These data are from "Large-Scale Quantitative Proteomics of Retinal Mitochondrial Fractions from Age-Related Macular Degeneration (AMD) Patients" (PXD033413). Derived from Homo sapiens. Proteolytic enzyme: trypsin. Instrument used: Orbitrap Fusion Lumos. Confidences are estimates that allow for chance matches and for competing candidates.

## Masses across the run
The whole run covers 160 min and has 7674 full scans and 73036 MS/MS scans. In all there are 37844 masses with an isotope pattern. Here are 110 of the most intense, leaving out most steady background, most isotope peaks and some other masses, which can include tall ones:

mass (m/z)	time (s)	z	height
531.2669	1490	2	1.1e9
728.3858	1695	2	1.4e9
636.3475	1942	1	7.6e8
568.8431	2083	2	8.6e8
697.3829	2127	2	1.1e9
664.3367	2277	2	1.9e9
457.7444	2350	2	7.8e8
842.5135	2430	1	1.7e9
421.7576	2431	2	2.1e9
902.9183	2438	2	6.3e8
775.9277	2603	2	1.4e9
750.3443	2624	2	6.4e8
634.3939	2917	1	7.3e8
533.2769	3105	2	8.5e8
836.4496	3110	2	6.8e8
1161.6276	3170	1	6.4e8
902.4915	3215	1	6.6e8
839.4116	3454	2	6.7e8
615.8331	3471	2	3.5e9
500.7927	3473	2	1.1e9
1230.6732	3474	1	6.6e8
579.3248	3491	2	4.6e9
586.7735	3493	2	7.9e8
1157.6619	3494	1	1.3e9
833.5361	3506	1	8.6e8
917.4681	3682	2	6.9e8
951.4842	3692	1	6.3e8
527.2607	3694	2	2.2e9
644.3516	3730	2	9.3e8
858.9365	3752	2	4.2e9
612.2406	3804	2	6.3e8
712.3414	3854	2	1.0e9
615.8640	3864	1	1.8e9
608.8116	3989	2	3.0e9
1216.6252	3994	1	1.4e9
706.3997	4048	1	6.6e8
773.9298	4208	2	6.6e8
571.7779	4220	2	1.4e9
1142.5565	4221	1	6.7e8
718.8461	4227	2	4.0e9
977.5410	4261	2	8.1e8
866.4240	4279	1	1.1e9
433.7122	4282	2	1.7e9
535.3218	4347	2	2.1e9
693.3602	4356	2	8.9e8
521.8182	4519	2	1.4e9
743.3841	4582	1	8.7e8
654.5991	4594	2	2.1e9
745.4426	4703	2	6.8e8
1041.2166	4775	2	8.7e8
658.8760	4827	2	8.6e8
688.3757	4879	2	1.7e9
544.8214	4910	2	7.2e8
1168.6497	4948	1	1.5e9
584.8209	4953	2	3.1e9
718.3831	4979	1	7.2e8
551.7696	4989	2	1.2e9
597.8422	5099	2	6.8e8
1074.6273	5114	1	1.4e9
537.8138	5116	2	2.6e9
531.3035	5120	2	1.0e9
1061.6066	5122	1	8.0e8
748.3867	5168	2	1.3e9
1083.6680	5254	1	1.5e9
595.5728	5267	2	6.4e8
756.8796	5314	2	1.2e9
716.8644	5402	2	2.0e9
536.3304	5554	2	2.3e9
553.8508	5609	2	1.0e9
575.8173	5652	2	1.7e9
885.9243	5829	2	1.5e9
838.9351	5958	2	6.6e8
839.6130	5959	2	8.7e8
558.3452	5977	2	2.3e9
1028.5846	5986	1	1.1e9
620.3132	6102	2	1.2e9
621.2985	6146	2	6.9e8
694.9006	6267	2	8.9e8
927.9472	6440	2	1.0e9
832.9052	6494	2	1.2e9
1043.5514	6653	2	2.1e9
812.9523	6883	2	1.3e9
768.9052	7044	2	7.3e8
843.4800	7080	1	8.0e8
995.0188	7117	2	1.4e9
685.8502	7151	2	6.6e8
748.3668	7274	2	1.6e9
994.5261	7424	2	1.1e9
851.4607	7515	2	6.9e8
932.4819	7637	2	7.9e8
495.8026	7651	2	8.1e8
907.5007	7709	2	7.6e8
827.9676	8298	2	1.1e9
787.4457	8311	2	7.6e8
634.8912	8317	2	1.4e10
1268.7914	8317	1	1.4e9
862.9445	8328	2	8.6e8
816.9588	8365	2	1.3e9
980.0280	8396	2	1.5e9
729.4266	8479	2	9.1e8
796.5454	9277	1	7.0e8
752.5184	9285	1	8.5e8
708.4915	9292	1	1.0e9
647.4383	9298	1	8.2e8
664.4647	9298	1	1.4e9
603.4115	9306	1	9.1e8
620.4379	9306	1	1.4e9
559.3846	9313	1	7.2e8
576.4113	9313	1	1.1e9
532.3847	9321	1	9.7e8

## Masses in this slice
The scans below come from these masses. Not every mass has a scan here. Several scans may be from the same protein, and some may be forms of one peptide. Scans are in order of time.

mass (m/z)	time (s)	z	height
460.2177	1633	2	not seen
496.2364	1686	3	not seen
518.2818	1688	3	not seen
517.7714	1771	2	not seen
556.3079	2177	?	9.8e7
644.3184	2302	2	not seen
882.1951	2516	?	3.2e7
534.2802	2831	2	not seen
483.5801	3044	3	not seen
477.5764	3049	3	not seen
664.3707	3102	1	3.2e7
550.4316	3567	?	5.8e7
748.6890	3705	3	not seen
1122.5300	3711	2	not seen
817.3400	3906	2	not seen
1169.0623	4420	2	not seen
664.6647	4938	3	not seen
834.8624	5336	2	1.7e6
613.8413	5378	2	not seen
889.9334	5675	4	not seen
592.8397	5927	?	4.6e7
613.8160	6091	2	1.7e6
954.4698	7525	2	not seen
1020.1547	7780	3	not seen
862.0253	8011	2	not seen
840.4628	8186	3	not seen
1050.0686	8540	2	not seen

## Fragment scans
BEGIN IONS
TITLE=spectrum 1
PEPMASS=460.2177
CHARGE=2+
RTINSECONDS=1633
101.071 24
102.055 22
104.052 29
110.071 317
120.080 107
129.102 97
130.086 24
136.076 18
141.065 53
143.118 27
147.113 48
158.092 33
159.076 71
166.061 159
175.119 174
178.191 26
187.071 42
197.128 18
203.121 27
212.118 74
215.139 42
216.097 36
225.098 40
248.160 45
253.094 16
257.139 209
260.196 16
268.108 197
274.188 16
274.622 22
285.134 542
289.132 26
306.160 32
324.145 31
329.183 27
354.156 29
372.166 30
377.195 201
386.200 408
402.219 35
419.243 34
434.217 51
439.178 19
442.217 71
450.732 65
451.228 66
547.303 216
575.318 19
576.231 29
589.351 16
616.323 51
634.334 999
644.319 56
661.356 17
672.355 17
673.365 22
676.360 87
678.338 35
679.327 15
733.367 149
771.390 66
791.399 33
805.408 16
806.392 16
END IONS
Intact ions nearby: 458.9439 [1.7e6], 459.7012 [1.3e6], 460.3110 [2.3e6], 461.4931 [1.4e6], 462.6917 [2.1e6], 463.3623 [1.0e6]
Explained peaks: 175.119 y1 +R, 274.188 y2 +V, 434.217 y3 +C(+57.02), 547.303 y4 +I, 733.367 y6 +GE, 187.071 b2 +GE, 158.092 y1-17, 159.076 a2, 216.097 a3, 102.055 imm E
Candidate sequences:
1) GEGEIC(+57.02)VR (confidence 0.90)
Another precursor seems to contribute: FHSQLMR, charge 2, m/z 459.73; its peaks: 285.134 b2, 306.160 y2, 372.166 b3, 419.243 y3, 634.334 y5, 771.390 y6

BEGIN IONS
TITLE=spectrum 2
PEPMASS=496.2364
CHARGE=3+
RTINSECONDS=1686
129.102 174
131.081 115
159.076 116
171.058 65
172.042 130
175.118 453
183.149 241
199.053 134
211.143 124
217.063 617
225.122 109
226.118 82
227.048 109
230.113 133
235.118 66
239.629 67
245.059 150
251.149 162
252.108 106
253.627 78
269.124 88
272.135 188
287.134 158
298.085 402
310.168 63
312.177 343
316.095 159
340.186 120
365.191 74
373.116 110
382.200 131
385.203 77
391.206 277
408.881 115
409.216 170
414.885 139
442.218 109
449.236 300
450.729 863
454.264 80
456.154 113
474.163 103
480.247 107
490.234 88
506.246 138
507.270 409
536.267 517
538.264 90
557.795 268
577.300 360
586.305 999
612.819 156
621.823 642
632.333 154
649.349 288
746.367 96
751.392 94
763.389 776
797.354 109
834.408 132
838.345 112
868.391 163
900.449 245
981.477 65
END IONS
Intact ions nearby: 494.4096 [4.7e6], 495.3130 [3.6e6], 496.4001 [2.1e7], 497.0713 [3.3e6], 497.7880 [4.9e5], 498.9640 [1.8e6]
Explained peaks: 175.118 y1 +R, 312.177 y2 +H, 449.236 y3 +H, 225.122 y3(2+), 536.267 y4 +S, 649.349 y5 +L, 763.389 y6 +N, 382.200 y6(2+), 900.449 y7 +H, 450.729 y7(2+), 507.270 y8(2+) +L, 557.795 y9(2+) +T, 586.305 y10(2+) +G, 391.206 y10(3+), 621.823 y11(2+) +A, 414.885 y11(3+), 245.059 b2 +C(+39.99)T, 316.095 b3 +A, 373.116 b4 +G, 474.163 b5 +T, 838.345 b8 +LHN, 746.367 y6-17, 442.218 y7-17(2+), 577.300 y10-18(2+), 612.819 y11-18(2+), 227.048 b2-18, 298.085 b3-18, 456.154 b5-18, 217.063 a2, 490.234 precursor-18(3+), 131.081 int GT-28, 159.076 int GT, 230.113 int TAG, 251.149 int LH, 252.108 int HN, 365.191 int LHN, 409.216 int GTLH
Candidate sequences:
1) C(+39.99)TAGTLHNLSHHR (confidence 0.75)

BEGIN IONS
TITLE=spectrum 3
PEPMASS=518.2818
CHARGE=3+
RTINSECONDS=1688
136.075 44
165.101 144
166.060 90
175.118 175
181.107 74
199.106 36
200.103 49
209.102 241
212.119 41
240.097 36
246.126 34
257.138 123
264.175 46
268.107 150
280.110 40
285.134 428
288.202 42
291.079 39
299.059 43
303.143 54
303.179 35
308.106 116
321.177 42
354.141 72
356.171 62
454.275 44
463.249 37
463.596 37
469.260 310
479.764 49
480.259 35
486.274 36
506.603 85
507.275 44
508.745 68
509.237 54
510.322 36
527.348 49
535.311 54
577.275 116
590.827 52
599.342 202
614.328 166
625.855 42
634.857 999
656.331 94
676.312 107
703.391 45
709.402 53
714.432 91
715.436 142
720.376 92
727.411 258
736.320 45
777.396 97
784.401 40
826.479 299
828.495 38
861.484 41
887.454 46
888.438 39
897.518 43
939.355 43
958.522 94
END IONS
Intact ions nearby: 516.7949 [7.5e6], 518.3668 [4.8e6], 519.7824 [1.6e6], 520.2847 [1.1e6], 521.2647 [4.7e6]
Explained peaks: 175.118 y1 +R, 527.348 y4 +PVR, 264.175 y4(2+), 535.311 y9(2+), 599.342 y10(2+) +Q, 634.857 y11(2+) +A, 703.391 y12(2+) +H, 469.260 y12(3+), 285.134 b2 +FH, 356.171 b3 +A, 510.322 y4-17, 590.827 y10-17(2+), 625.855 y11-18(2+), 257.138 a2
Candidate sequences:
1) FHAQVSQVEPVRR (confidence 0.99)

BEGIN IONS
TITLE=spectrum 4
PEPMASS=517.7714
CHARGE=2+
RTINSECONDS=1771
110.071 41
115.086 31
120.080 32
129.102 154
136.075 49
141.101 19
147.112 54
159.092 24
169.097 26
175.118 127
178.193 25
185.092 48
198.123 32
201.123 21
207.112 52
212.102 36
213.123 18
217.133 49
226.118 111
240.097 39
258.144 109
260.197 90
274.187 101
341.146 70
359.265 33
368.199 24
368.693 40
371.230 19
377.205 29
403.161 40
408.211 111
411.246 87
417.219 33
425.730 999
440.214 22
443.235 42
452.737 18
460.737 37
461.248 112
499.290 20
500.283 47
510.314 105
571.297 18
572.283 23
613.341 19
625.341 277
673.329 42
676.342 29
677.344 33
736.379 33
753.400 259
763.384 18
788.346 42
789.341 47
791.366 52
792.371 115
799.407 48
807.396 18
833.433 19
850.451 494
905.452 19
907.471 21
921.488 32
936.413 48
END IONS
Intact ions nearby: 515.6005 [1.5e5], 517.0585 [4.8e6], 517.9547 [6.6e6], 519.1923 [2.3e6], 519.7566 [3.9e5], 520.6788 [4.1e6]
Explained peaks: 175.118 y1 +R, 274.187 y2 +V, 411.246 y3 +H, 510.314 y4 +V, 625.341 y5 +D, 753.400 y6 +Q, 377.205 y6(2+), 850.451 y7 +P, 425.730 y7(2+), 921.488 y8 +A, 461.248 y8(2+), 185.092 b2 +(+42.01)-AA, 736.379 y6-17, 368.199 y6-18(2+), 368.693 y6-17(2+), 833.433 y7-17, 417.219 y7-17(2+), 452.737 y8-17(2+), 141.101 int AP-28, 169.097 int AP, 198.123 int PQ-28, 226.118 int PQ, 341.146 int PQD, 440.214 int PQDV, 676.342 int PQDVHV, 110.071 imm H
Candidate sequences:
1) (+42.01)-AAPQDVHVR (confidence 0.99)

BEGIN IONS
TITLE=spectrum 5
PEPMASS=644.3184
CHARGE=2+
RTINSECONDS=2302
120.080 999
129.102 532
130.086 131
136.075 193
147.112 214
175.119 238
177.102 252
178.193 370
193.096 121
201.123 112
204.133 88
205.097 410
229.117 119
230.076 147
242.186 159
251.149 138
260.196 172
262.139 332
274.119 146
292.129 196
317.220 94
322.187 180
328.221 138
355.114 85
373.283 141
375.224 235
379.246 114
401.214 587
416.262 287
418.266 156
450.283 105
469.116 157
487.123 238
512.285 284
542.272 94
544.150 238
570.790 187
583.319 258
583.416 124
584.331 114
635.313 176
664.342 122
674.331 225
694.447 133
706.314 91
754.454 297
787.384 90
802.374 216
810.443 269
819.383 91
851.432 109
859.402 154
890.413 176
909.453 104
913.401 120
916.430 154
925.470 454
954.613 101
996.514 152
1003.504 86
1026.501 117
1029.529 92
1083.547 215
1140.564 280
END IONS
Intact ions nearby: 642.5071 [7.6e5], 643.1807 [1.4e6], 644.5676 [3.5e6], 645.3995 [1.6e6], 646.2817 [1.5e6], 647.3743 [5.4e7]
Explained peaks: 262.139 y2 +KD, 375.224 y3 +L, 512.285 y4 +H, 583.319 y5 +A, 810.443 y7 +NI, 925.470 y8 +D, 996.514 y9 +A, 1083.547 y10 +S, 542.272 y10(2+), 1140.564 y11 +G, 570.790 y11(2+), 205.097 b2 +FG, 292.129 b3 +S, 913.401 b9, 1026.501 b10 +L, 274.119 b3-18, 177.102 a2, 635.313 precursor-18(2+), 230.076 int DN, 242.186 int LK, 251.149 int HL, 322.187 int IAH, 379.246 int HLK, 450.283 int AHLK, 120.080 imm F
Candidate sequences:
1) FGSADNIAHLKD (confidence 0.99)

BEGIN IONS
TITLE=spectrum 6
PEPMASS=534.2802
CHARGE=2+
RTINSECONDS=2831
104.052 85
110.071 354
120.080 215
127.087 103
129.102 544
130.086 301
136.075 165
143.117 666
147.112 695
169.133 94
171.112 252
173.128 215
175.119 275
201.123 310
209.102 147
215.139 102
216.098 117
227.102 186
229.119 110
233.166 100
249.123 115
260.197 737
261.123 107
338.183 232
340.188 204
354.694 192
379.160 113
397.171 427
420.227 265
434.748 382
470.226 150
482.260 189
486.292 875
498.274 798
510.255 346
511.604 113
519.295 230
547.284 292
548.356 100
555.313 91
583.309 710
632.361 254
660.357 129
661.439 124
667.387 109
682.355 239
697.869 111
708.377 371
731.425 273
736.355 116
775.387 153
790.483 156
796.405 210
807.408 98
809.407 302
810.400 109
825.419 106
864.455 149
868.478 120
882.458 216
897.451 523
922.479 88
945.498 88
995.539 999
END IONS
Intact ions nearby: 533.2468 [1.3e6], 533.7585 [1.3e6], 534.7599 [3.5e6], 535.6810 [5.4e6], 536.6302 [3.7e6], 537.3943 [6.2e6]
Explained peaks: 147.112 y1 +K, 260.197 y2 +L, 420.227 y3 +C(+57.02), 519.295 y4 +V, 682.355 y5 +Y, 796.405 y6 +N, 897.451 y7 +T, 171.112 b2 +AV, 129.102 y1-18, 130.086 y1-17, 143.117 a2, 379.160 int TNY, 136.075 imm Y
Candidate sequences:
1) AVTNYVC(+57.02)LK (confidence 0.99)

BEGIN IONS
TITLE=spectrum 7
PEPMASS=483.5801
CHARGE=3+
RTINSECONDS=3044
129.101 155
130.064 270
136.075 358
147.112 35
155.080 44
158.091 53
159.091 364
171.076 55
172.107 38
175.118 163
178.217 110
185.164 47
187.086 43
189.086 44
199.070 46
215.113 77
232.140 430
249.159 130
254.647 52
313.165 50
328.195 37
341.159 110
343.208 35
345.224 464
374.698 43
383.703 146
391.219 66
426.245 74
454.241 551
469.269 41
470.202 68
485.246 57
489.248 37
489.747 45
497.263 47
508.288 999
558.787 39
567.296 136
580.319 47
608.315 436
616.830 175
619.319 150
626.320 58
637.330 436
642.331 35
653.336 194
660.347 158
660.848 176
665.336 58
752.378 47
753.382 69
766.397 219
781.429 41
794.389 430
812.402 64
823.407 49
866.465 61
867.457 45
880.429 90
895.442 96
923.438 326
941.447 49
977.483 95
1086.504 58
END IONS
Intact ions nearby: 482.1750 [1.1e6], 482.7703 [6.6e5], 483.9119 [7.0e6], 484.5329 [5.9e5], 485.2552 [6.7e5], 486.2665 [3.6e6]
Explained peaks: 175.118 y1 +R, 232.140 y2 +G, 345.224 y3 +I, 508.288 y4 +Y, 254.647 y4(2+), 637.330 y5 +E, 823.407 y6 +W, 880.429 y7 +G, 977.483 y8 +P, 489.248 y8(2+), 567.296 y9(2+) +R, 616.830 y10(2+) +V, 660.347 y11(2+) +S, 626.320 b6, 812.402 b7 +W, 941.447 b8 +E, 158.091 y1-17, 215.113 y2-17, 328.195 y3-17, 619.319 y5-18, 558.787 y9-17(2+), 199.070 b2-18, 454.241 b4-18, 608.315 b6-18, 794.389 b7-18, 923.438 b8-18, 1086.504 b9-18, 189.086 a2, 155.080 int PG, 341.159 int PGW, 343.208 int SVR, 470.202 int PGWE, 497.263 int RPGW, 136.075 imm Y, 159.091 imm W, 489.747 y8(2+)+i, 660.848 y11(2+)+i
Candidate sequences:
1) ESVRPGWEYIGR (confidence 0.99)

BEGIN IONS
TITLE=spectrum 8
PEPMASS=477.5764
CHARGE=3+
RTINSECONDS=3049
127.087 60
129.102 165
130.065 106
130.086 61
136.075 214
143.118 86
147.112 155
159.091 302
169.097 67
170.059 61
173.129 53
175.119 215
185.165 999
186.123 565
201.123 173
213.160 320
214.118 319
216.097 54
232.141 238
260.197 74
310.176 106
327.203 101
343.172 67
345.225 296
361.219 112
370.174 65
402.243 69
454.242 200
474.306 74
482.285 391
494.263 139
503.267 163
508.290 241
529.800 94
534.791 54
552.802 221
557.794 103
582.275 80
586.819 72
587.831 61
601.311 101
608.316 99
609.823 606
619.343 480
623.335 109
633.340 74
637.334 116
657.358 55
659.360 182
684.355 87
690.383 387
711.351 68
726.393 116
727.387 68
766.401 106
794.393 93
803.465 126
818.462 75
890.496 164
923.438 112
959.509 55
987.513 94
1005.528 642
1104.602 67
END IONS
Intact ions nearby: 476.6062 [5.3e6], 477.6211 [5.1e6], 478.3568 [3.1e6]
Explained peaks: 175.119 y1 +R, 232.141 y2 +G, 345.225 y3 +I, 508.290 y4 +Y, 637.334 y5 +E, 454.242 b4, 608.316 b6 +PG, 794.393 b7 +W, 923.438 b8 +E, 766.401 a7, 136.075 imm Y, 159.091 imm W
Candidate sequences:
1) (-18.01)-ESVRPGWEYIGR (confidence 0.30)

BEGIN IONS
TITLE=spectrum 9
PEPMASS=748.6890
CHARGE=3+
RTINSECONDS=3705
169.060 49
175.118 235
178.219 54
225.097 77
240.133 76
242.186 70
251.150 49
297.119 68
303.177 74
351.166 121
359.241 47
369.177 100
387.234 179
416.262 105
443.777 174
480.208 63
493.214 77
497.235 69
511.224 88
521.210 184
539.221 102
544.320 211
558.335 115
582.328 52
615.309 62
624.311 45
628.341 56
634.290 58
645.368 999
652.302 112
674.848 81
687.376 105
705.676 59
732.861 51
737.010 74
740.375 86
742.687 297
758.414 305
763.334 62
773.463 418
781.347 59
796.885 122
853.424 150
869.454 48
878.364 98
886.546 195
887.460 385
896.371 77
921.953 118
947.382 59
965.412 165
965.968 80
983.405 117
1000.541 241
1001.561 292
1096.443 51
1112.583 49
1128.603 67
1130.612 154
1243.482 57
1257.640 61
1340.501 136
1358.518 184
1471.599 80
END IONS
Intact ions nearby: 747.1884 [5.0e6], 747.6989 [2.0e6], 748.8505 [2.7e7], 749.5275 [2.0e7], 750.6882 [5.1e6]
Explained peaks: 175.118 y1 +R, 303.177 y2 +Q, 416.262 y3 +L, 544.320 y4 +Q, 645.368 y5 +T, 773.463 y6 +K, 387.234 y6(2+), 886.546 y7 +L, 443.777 y7(2+), 1130.612 y9 +ED, 674.848 y11(2+) +SM, 796.885 y13(2+) +ED, 853.424 y14(2+) +L, 921.953 y15(2+) +H, 705.676 y18(3+) +GQS, 539.221 b5, 652.302 b6 +L, 781.347 b7 +E, 896.371 b8 +D, 983.405 b9 +S, 1243.482 b11 +ME, 1358.518 b12 +D, 1471.599 b13 +L, 628.341 y5-17, 169.060 b2-18, 297.119 b3-18, 521.210 b5-18, 634.290 b6-18, 763.334 b7-18, 878.364 b8-18, 1096.443 b10-18, 1340.501 b12-18, 511.224 a5, 624.311 a6, 742.687 precursor-18(3+), 225.097 int SH, 242.186 int LK, 251.150 int HL
Candidate sequences:
1) EGQSHLEDSMEDLKTQLQR (confidence 0.99)

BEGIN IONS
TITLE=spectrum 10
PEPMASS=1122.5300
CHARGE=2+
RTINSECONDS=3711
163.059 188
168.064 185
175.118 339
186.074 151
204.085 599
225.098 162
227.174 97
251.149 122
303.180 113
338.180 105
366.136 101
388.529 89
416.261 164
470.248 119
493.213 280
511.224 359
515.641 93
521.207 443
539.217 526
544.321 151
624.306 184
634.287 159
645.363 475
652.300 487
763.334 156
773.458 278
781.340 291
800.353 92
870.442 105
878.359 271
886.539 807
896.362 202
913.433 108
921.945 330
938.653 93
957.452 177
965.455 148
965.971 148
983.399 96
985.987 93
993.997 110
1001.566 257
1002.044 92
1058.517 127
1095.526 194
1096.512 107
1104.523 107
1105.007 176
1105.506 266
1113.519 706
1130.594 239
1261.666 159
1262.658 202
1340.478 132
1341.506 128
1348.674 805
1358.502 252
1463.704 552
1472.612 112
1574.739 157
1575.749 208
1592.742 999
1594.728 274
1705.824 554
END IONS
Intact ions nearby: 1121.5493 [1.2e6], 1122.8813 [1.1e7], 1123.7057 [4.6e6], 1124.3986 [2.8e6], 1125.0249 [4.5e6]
The same neutral mass as scan 9, in a different charge state and at about the same time. The peaks in common include scan 9's y2, y3, y4, y5, y6, y7, y9 and y15(2+).
Explained peaks: 175.118 y1 +R, 303.180 y2 +Q, 416.261 y3 +L, 544.321 y4 +Q, 645.363 y5 +T, 773.458 y6 +K, 886.539 y7 +L, 1001.566 y8 +D, 1130.594 y9 +E, 1348.674 y11 +SM, 1463.704 y12 +D, 1592.742 y13 +E, 1705.824 y14 +L, 921.945 y15(2+) +H, 965.455 y16(2+) +S, 539.217 b5, 652.300 b6 +L, 781.340 b7 +E, 896.362 b8 +D, 983.399 b9 +S, 1358.502 b12 +MED, 800.353 b14(2+) +LK, 1574.739 y13-18, 913.433 y15-17(2+), 521.207 b5-18, 634.287 b6-18, 763.334 b7-18, 878.359 b8-18, 1340.478 b12-18, 511.224 a5, 624.306 a6, 1113.519 precursor-18(2+), 225.098 int SH, 251.149 int HL, 338.180 int SHL, 1575.749 y13-18+i
Candidate sequences:
1) EGQSHLEDSMEDLKTQLQR (confidence 0.99)

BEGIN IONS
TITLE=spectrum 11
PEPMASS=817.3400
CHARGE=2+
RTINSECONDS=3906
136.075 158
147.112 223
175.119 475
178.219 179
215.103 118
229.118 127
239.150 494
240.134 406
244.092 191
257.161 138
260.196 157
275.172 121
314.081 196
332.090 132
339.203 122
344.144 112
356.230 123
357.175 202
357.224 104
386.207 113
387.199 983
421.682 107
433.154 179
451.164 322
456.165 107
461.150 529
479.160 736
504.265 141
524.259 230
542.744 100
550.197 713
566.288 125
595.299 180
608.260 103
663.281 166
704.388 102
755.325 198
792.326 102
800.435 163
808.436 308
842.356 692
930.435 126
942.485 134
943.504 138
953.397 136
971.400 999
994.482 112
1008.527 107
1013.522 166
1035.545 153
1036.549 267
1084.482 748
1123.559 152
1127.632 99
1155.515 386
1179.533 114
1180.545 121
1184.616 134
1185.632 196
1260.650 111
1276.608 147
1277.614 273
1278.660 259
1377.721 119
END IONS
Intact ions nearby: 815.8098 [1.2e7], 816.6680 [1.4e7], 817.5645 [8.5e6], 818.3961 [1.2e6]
Explained peaks: 175.119 y1 +R, 387.199 y3 +PD, 524.259 y4 +H, 595.299 y5 +A, 755.325 y6 +C(+57.02), 842.356 y7 +S, 421.682 y7(2+), 971.400 y8 +E, 1084.482 y9 +L, 542.744 y9(2+), 1155.515 y10 +A, 332.090 b3 +C(+39.99)TS, 479.160 b4 +F, 550.197 b5 +A, 663.281 b6 +L, 792.326 b7 +E, 953.397 y8-18, 314.081 b3-18, 461.150 b4-18, 451.164 a4, 456.165 int SC(+57.02)AH
Candidate sequences:
1) C(+39.99)TSFALESC(+57.02)AHPDR (confidence 0.70)

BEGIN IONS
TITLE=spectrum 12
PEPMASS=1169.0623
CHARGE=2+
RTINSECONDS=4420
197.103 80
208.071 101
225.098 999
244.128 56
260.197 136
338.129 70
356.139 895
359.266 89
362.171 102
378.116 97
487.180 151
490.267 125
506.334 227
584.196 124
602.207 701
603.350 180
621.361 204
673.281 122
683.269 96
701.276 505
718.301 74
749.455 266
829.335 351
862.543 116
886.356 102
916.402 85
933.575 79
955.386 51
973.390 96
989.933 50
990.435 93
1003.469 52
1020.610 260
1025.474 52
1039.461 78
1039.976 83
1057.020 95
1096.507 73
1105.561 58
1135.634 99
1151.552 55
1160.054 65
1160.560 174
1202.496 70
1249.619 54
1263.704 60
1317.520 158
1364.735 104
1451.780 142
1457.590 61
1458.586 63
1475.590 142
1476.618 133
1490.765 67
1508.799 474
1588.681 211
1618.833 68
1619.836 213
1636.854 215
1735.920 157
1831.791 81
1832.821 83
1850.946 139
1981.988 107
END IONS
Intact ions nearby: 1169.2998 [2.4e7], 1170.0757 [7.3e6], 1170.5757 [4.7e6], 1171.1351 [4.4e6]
Explained peaks: 260.197 y2 +LK, 359.266 y3 +V, 506.334 y4 +F, 621.361 y5 +D, 749.455 y6 +K, 862.543 y7 +I, 933.575 y8 +A, 1020.610 y9 +S, 1135.634 y10 +D, 1263.704 y11 +Q, 1364.735 y12 +T, 1451.780 y13 +S, 1508.799 y14 +G, 1636.854 y15 +Q, 1735.920 y16 +V, 1850.946 y17 +D, 1981.988 y18 +M, 1057.020 y19(2+) +M, 225.098 b2 +SH, 356.139 b3 +M, 487.180 b4 +M, 602.207 b5 +D, 701.276 b6 +V, 829.335 b7 +Q, 886.356 b8 +G, 973.390 b9 +S, 1202.496 b11 +TQ, 1317.520 b12 +D, 1475.590 b14 +SA, 1588.681 b15 +I, 1831.791 b17 +KD, 916.402 b17(2+), 989.933 b18(2+) +F, 1039.461 b19(2+) +V, 603.350 y5-18, 1618.833 y15-18, 1619.836 y15-17, 338.129 b3-18, 584.196 b5-18, 683.269 b6-18, 955.386 b9-18, 1457.590 b14-18, 197.103 a2, 673.281 a6, 1160.054 precursor-18(2+), 1160.560 precursor-17(2+), 244.128 int KD, 362.171 int DFV, 378.116 int MMD, 490.267 int KDFV, 990.435 b18(2+)+i, 1458.586 b14-18+i
Candidate sequences:
1) SHMMDVQGSTQDSAIKDFVLK (confidence 0.99)

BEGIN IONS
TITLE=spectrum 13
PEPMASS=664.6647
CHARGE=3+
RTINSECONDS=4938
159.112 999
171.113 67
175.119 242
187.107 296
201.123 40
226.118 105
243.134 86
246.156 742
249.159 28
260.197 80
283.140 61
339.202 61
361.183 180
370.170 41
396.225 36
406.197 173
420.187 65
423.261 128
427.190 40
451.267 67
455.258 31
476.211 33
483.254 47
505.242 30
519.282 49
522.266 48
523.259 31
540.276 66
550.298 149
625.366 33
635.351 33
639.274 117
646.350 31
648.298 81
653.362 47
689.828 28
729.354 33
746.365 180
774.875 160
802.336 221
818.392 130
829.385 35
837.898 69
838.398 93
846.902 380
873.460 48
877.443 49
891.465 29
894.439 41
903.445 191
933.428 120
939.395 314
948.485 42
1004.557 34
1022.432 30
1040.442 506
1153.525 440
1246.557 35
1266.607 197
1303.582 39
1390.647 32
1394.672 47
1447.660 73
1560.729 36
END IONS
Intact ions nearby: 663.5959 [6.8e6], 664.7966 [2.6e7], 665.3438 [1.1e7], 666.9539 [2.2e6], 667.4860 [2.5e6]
Explained peaks: 175.119 y1 +R, 246.156 y2 +A, 361.183 y3 +D, 476.211 y4 +D, 639.274 y5 +Y, 802.336 y6 +Y, 939.395 y7 +H, 1040.442 y8 +T, 1153.525 y9 +L, 1266.607 y10 +L, 1394.672 y11 +Q, 746.365 y12(2+) +P, 774.875 y13(2+) +G, 818.392 y14(2+) +S, 846.902 y15(2+) +G, 903.445 y16(2+) +I, 187.107 b2 +SV, 1022.432 y8-18, 837.898 y15-18(2+), 894.439 y16-18(2+), 339.202 b4-18, 483.254 b6-18, 159.112 a2, 171.113 int IG, 226.118 int PQ, 283.140 int GPQ, 370.170 int SGPQ, 396.225 int GPQL, 838.398 y15-18(2+)+i
Candidate sequences:
1) SVIGSGPQLLTHYYDDAR (confidence 0.99)

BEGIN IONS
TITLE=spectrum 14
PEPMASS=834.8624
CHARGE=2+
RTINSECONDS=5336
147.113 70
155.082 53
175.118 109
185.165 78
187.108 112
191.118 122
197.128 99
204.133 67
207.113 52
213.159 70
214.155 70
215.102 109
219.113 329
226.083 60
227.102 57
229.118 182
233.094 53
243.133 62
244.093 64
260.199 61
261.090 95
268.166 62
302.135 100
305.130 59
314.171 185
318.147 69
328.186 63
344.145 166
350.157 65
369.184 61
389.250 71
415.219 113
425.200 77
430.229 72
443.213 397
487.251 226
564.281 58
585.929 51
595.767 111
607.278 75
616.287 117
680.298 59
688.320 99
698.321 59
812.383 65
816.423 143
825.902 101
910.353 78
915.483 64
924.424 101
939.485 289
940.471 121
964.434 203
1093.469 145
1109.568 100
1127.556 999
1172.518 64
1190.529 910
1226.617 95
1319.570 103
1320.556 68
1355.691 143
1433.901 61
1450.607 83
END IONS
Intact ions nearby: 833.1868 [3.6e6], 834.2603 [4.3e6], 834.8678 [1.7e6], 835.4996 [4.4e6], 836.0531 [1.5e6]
Explained peaks: 175.118 y1 +R, 389.250 y3 +TL, 688.320 y6 +D(-18.01)SD, 964.434 y8 +EF, 1093.469 y9 +E, 1190.529 y10 +P, 595.767 y10(2+), 1319.570 y11 +E, 1450.607 y12 +M, 219.113 b2 +FA, 350.157 b3 +M, 487.251 y4-17, 1172.518 y10-18, 191.118 a2
Candidate sequences:
1) FAMEPEEFD(-18.01)SDTLR (confidence 0.40)
2) FAMEPEEFDSD(-18.01)TLR (confidence 0.35)
3) FAMEPEEFDS(-18.01)DTLR (confidence 0.10)
The site of the modification is ambiguous.

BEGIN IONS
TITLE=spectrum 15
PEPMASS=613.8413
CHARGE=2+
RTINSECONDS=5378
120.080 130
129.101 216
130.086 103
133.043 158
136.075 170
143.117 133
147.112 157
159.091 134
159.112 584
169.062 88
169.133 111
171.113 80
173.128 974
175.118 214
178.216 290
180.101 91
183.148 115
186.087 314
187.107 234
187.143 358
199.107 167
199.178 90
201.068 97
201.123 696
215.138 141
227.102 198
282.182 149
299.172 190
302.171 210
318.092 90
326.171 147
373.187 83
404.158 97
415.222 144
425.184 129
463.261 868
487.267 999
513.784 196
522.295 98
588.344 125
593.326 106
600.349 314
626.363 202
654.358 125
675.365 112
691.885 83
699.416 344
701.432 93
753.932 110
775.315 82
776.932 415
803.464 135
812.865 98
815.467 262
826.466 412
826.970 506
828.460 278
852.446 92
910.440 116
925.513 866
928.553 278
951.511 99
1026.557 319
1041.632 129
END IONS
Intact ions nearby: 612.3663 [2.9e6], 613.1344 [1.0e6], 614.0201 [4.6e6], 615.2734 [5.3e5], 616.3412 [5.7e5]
Explained peaks: 147.112 y1 +K, 487.267 y4 +PGW, 600.349 y5 +L, 699.416 y6 +V, 828.460 y7 +E, 925.513 y8 +P, 463.261 y8(2+), 1026.557 y9 +T, 513.784 y9(2+), 201.123 b2 +SI, 302.171 b3 +T, 129.101 y1-18, 130.086 y1-17, 373.187 y3-17, 173.128 a2, 171.113 int TP-28, 187.143 int IT-28, 199.107 int TP, 215.138 int IT, 227.102 int PE, 326.171 int PEV, 593.326 int PEVLPG, 159.091 imm W
Candidate sequences:
1) SITPEVLPGWK (confidence 0.99)

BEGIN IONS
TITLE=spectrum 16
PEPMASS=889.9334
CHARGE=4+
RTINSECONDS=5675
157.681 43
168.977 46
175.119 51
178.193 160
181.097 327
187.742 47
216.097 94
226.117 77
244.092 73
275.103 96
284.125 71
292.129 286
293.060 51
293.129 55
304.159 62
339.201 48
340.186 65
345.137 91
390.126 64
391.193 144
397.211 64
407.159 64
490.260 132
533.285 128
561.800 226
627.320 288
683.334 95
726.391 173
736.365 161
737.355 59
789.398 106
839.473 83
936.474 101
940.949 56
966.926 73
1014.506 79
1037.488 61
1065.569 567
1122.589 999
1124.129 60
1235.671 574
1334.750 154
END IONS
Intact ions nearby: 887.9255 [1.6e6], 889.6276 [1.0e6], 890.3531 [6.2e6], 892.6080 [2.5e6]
Explained peaks: 391.193 y3 +S(+27.99)EK, 490.260 y4 +V, 627.320 y5 +H, 726.391 y6 +V, 839.473 y7 +L, 1065.569 y9 +PE, 533.285 y9(2+), 1122.589 y10 +G, 561.800 y10(2+), 1235.671 y11 +I, 1334.750 y12 +V, 789.398 y14(2+) +NE, 292.129 b2 +YQ, 407.159 b3 +D, 275.103 b2-17, 390.126 b3-17, 284.125 int GPE, 397.211 int IGPE
Candidate sequences:
1) YQDEDTPPQEHISPQITNEVIGPELVHVS(+27.99)EK (confidence 0.40)

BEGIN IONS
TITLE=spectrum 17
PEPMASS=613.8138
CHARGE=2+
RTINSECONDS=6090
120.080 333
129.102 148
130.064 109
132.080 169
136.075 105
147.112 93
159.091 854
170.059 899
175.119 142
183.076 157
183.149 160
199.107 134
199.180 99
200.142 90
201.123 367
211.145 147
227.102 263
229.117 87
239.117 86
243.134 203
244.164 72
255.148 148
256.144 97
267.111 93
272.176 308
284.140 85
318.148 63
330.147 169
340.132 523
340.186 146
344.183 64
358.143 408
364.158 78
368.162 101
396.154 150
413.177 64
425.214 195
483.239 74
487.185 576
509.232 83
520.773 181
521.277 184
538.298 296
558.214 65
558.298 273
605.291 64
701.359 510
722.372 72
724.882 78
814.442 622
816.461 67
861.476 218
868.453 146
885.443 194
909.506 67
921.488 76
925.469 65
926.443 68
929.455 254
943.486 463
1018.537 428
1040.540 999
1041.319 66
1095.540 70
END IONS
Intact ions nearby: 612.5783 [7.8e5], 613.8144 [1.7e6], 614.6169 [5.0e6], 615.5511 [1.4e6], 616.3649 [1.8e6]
Explained peaks: 175.119 y1 +R, 425.214 y3 +YS, 538.298 y4 +L, 701.359 y5 +Y, 814.442 y6 +L, 943.486 y7 +E, 1040.540 y8 +P, 520.773 y8(2+), 284.140 b2 +WP, 413.177 b3 +E, 521.277 y4-17, 925.469 y7-18, 256.144 a2, 340.186 int PEL, 136.075 imm Y, 159.091 imm W
Candidate sequences:
1) WPELYLYSR (confidence 0.99)

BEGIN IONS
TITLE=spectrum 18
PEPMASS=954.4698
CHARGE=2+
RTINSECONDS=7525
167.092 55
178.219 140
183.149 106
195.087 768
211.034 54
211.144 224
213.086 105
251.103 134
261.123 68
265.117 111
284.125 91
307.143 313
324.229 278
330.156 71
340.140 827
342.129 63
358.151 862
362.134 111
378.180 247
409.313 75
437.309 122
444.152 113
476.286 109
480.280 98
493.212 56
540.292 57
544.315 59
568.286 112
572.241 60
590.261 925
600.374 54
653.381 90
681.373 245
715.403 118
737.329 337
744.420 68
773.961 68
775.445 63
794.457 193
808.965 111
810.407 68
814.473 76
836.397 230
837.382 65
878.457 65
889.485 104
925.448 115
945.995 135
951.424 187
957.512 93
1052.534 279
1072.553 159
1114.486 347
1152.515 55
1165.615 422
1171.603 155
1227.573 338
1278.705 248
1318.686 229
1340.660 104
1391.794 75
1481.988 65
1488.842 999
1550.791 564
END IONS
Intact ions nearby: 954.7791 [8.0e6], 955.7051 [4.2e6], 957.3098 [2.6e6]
Explained peaks: 307.143 y2 +C(+57.02)K, 378.180 y3 +A, 493.212 y4 +D, 590.261 y5 +P, 737.329 y6 +F, 836.397 y7 +V, 951.424 y8 +D, 1114.486 y9 +Y, 1227.573 y10 +I, 1340.660 y11 +I, 1550.791 y13 +PL, 195.087 b2 +HG, 358.151 b3 +Y, 568.286 b5 +PL, 681.373 b6 +I, 794.457 b7 +I, 957.512 b8 +Y, 1072.553 b9 +D, 1171.603 b10 +V, 1318.686 b11 +F, 340.140 b3-18, 167.092 a2, 330.156 a3, 540.292 a5, 653.381 a6, 183.149 int PL-28, 211.144 int PL, 213.086 int PD, 261.123 int YP, 284.125 int PDA, 324.229 int PLI, 437.309 int PLII, 444.152 int PDAC(+57.02), 600.374 int PLIIY, 715.403 int PLIIYD
Candidate sequences:
1) HGYPLIIYDVFPDAC(+57.02)K (confidence 0.99)

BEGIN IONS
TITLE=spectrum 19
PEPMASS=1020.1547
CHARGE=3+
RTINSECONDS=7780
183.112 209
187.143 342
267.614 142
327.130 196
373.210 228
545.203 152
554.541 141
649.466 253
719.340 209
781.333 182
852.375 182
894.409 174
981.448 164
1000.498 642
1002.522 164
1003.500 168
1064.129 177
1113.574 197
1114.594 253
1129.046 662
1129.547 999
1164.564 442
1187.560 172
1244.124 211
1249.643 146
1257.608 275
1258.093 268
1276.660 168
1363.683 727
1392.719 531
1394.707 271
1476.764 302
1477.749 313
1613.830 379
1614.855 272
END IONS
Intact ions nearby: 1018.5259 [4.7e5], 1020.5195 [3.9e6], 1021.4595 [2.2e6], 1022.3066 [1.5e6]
Explained peaks: 719.340 y5, 1000.498 y8 +PLA, 1113.574 y9 +L, 1276.660 y10 +Y, 1363.683 y11 +S, 1476.764 y12 +I, 1613.830 y13 +H, 1129.046 y19(2+), 1164.564 y20(2+) +A, 1257.608 y21(2+) +W, 183.112 b2-18, 545.203 int PTC(+57.02)AD, 1129.547 y19(2+)+i
Candidate sequences:
1) VTESQWAPTC(+57.02)ADVHISYLPLAHMFER (confidence 0.90)

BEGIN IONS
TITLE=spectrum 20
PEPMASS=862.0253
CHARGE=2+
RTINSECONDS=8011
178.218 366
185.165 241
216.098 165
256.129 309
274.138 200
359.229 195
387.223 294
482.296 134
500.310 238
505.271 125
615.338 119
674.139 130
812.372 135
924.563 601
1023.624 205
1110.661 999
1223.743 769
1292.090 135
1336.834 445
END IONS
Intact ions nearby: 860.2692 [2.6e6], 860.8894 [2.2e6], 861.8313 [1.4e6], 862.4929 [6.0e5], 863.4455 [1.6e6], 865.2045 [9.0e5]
Explained peaks: 924.563 y8, 1023.624 y9 +V, 1110.661 y10 +S, 1223.743 y11 +L, 1336.834 y12 +L, 274.138 b3 +TTA, 387.223 b4 +L, 500.310 b5 +L, 256.129 b3-18, 482.296 b5-18, 359.229 a4
Candidate sequences:
1) TTALLLSVSHLVLVTR (confidence 0.90)

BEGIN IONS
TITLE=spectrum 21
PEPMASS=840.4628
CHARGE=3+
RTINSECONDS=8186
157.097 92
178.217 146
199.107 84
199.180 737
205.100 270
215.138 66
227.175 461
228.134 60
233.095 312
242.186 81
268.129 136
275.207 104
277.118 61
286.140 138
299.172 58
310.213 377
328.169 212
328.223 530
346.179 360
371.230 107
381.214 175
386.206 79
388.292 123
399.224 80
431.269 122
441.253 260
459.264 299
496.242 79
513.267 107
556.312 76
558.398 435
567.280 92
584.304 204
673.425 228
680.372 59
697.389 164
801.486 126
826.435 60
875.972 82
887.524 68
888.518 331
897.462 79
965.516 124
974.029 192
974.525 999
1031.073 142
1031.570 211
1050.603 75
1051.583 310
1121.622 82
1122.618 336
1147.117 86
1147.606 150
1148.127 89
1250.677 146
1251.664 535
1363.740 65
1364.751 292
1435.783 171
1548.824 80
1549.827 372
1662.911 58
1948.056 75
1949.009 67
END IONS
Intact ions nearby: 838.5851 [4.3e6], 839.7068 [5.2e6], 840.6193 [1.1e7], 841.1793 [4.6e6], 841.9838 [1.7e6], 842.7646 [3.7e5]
Explained peaks: 275.207 y2 +KK, 388.292 y3 +L, 558.398 y5 +GI, 673.425 y6 +N(+0.98), 801.486 y8 +GA, 888.518 y9 +S, 1051.583 y10 +Y, 1122.618 y11 +A, 1251.664 y12 +E, 1364.751 y13 +I, 1435.783 y14 +A, 1549.827 y15 +N, 1662.911 y16 +I, 1948.056 y19 +PTS, 974.525 y19(2+), 1031.073 y20(2+) +L, 1147.117 y22(2+) +TM, 227.175 b2 +II, 328.223 b3 +T, 459.264 b4 +M, 965.516 y19-18(2+), 310.213 b3-18, 441.253 b4-18, 199.180 a2, 431.269 a4, 199.107 int PT, 205.100 int TM-28, 215.138 int IT, 228.134 int IN, 233.095 int TM, 242.186 int LK, 268.129 int PTS-18, 286.140 int PTS, 299.172 int INA, 328.169 int ITM-18, 346.179 int ITM, 386.206 int SINA, 399.224 int LPTS, 513.267 int PTSIN, 584.304 int PTSINA, 1031.570 y20(2+)+i
Candidate sequences:
1) IITMLPTSINAIEAYSGAN(+0.98)GILKK (confidence 0.99)

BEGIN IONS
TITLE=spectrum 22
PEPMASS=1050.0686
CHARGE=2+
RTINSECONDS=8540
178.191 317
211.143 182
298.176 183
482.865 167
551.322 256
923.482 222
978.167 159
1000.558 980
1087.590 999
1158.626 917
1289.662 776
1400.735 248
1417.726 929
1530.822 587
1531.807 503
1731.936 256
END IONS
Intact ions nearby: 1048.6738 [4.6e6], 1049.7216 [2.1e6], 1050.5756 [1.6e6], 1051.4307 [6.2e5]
Explained peaks: 1000.558 y9, 1087.590 y10 +S, 1158.626 y11 +A, 1289.662 y12 +M, 1417.726 y13 +Q, 1530.822 y14 +L, 551.322 b6-18, 211.143 int PL, 298.176 int SPL
Candidate sequences:
1) ASPLSLLQMASPSGLC(+57.02)VLVR (confidence 0.90)

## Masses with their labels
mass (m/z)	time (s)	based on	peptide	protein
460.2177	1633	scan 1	GEGEIC(+57.02)VR	ACSL6
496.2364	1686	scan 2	C(+39.99)TAGTLHNLSHHR (uncertain)	CTNNB1, if the peptide is right
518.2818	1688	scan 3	FHAQVSQVEPVRR	HHATL
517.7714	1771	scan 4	(+42.01)-AAPQDVHVR	BNIP1
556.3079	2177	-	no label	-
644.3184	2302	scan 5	FGSADNIAHLKD	TMCC2
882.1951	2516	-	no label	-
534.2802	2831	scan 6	AVTNYVC(+57.02)LK	ABCC9
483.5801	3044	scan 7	ESVRPGWEYIGR	HHATL
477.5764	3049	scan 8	(-18.01)-ESVRPGWEYIGR (only a guess)	HHATL, if the peptide is right
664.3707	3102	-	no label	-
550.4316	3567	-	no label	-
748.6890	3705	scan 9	EGQSHLEDSMEDLKTQLQR	TMCC2
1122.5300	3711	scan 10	EGQSHLEDSMEDLKTQLQR	TMCC2
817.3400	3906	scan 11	C(+39.99)TSFALESC(+57.02)AHPDR (uncertain)	HHATL, if the peptide is right
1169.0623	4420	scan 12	SHMMDVQGSTQDSAIKDFVLK	PDIA4
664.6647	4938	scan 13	SVIGSGPQLLTHYYDDAR	ACSL6
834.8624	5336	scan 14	FAMEPEEFD(-18.01)SDTLR (site uncertain)	PDIA4
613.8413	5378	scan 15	SITPEVLPGWK	IMMT
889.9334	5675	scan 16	YQDEDTPPQEHISPQITNEVIGPELVHVS(+27.99)EK (only a guess)	DLG1, if the peptide is right
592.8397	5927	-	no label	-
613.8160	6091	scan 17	WPELYLYSR	TMEM53
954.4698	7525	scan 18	HGYPLIIYDVFPDAC(+57.02)K	HIBADH
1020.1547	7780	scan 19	VTESQWAPTC(+57.02)ADVHISYLPLAHMFER	a variant or close relative of ACSL6
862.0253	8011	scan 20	TTALLLSVSHLVLVTR	TMEM98
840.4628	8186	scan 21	IITMLPTSINAIEAYSGAN(+0.98)GILKK	HIBADH
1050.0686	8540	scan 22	ASPLSLLQMASPSGLC(+57.02)VLVR	EXD2

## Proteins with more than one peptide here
- Scans 1, 13 and 19: 3 peptides of Long-chain-fatty-acid--CoA ligase 6 (ACSL6, Q9UKU0) or of its close relatives.
- Scans 3 and 7: 2 peptides of Protein-cysteine N-palmitoyltransferase HHAT-like protein (HHATL, Q9HCP6). These scans cover residues 45-56 and 228-240 of its 504 residues. Scans 8 and 11 may belong here too.
- Scans 5, 9 and 10: 2 peptides of Transmembrane and coiled-coil domains protein 2 (TMCC2, O75069). These scans cover residues 436-447 and 528-546 of its 709 residues.
- Scans 12 and 14: 2 peptides of Protein disulfide-isomerase A4 (PDIA4, P13667). These scans cover residues 371-391 and 486-499 of its 645 residues.
- Scans 18 and 21: 2 peptides of 3-hydroxyisobutyrate dehydrogenase, mitochondrial (HIBADH, P31937). These scans cover residues 61-76 and 99-122 of its 336 residues.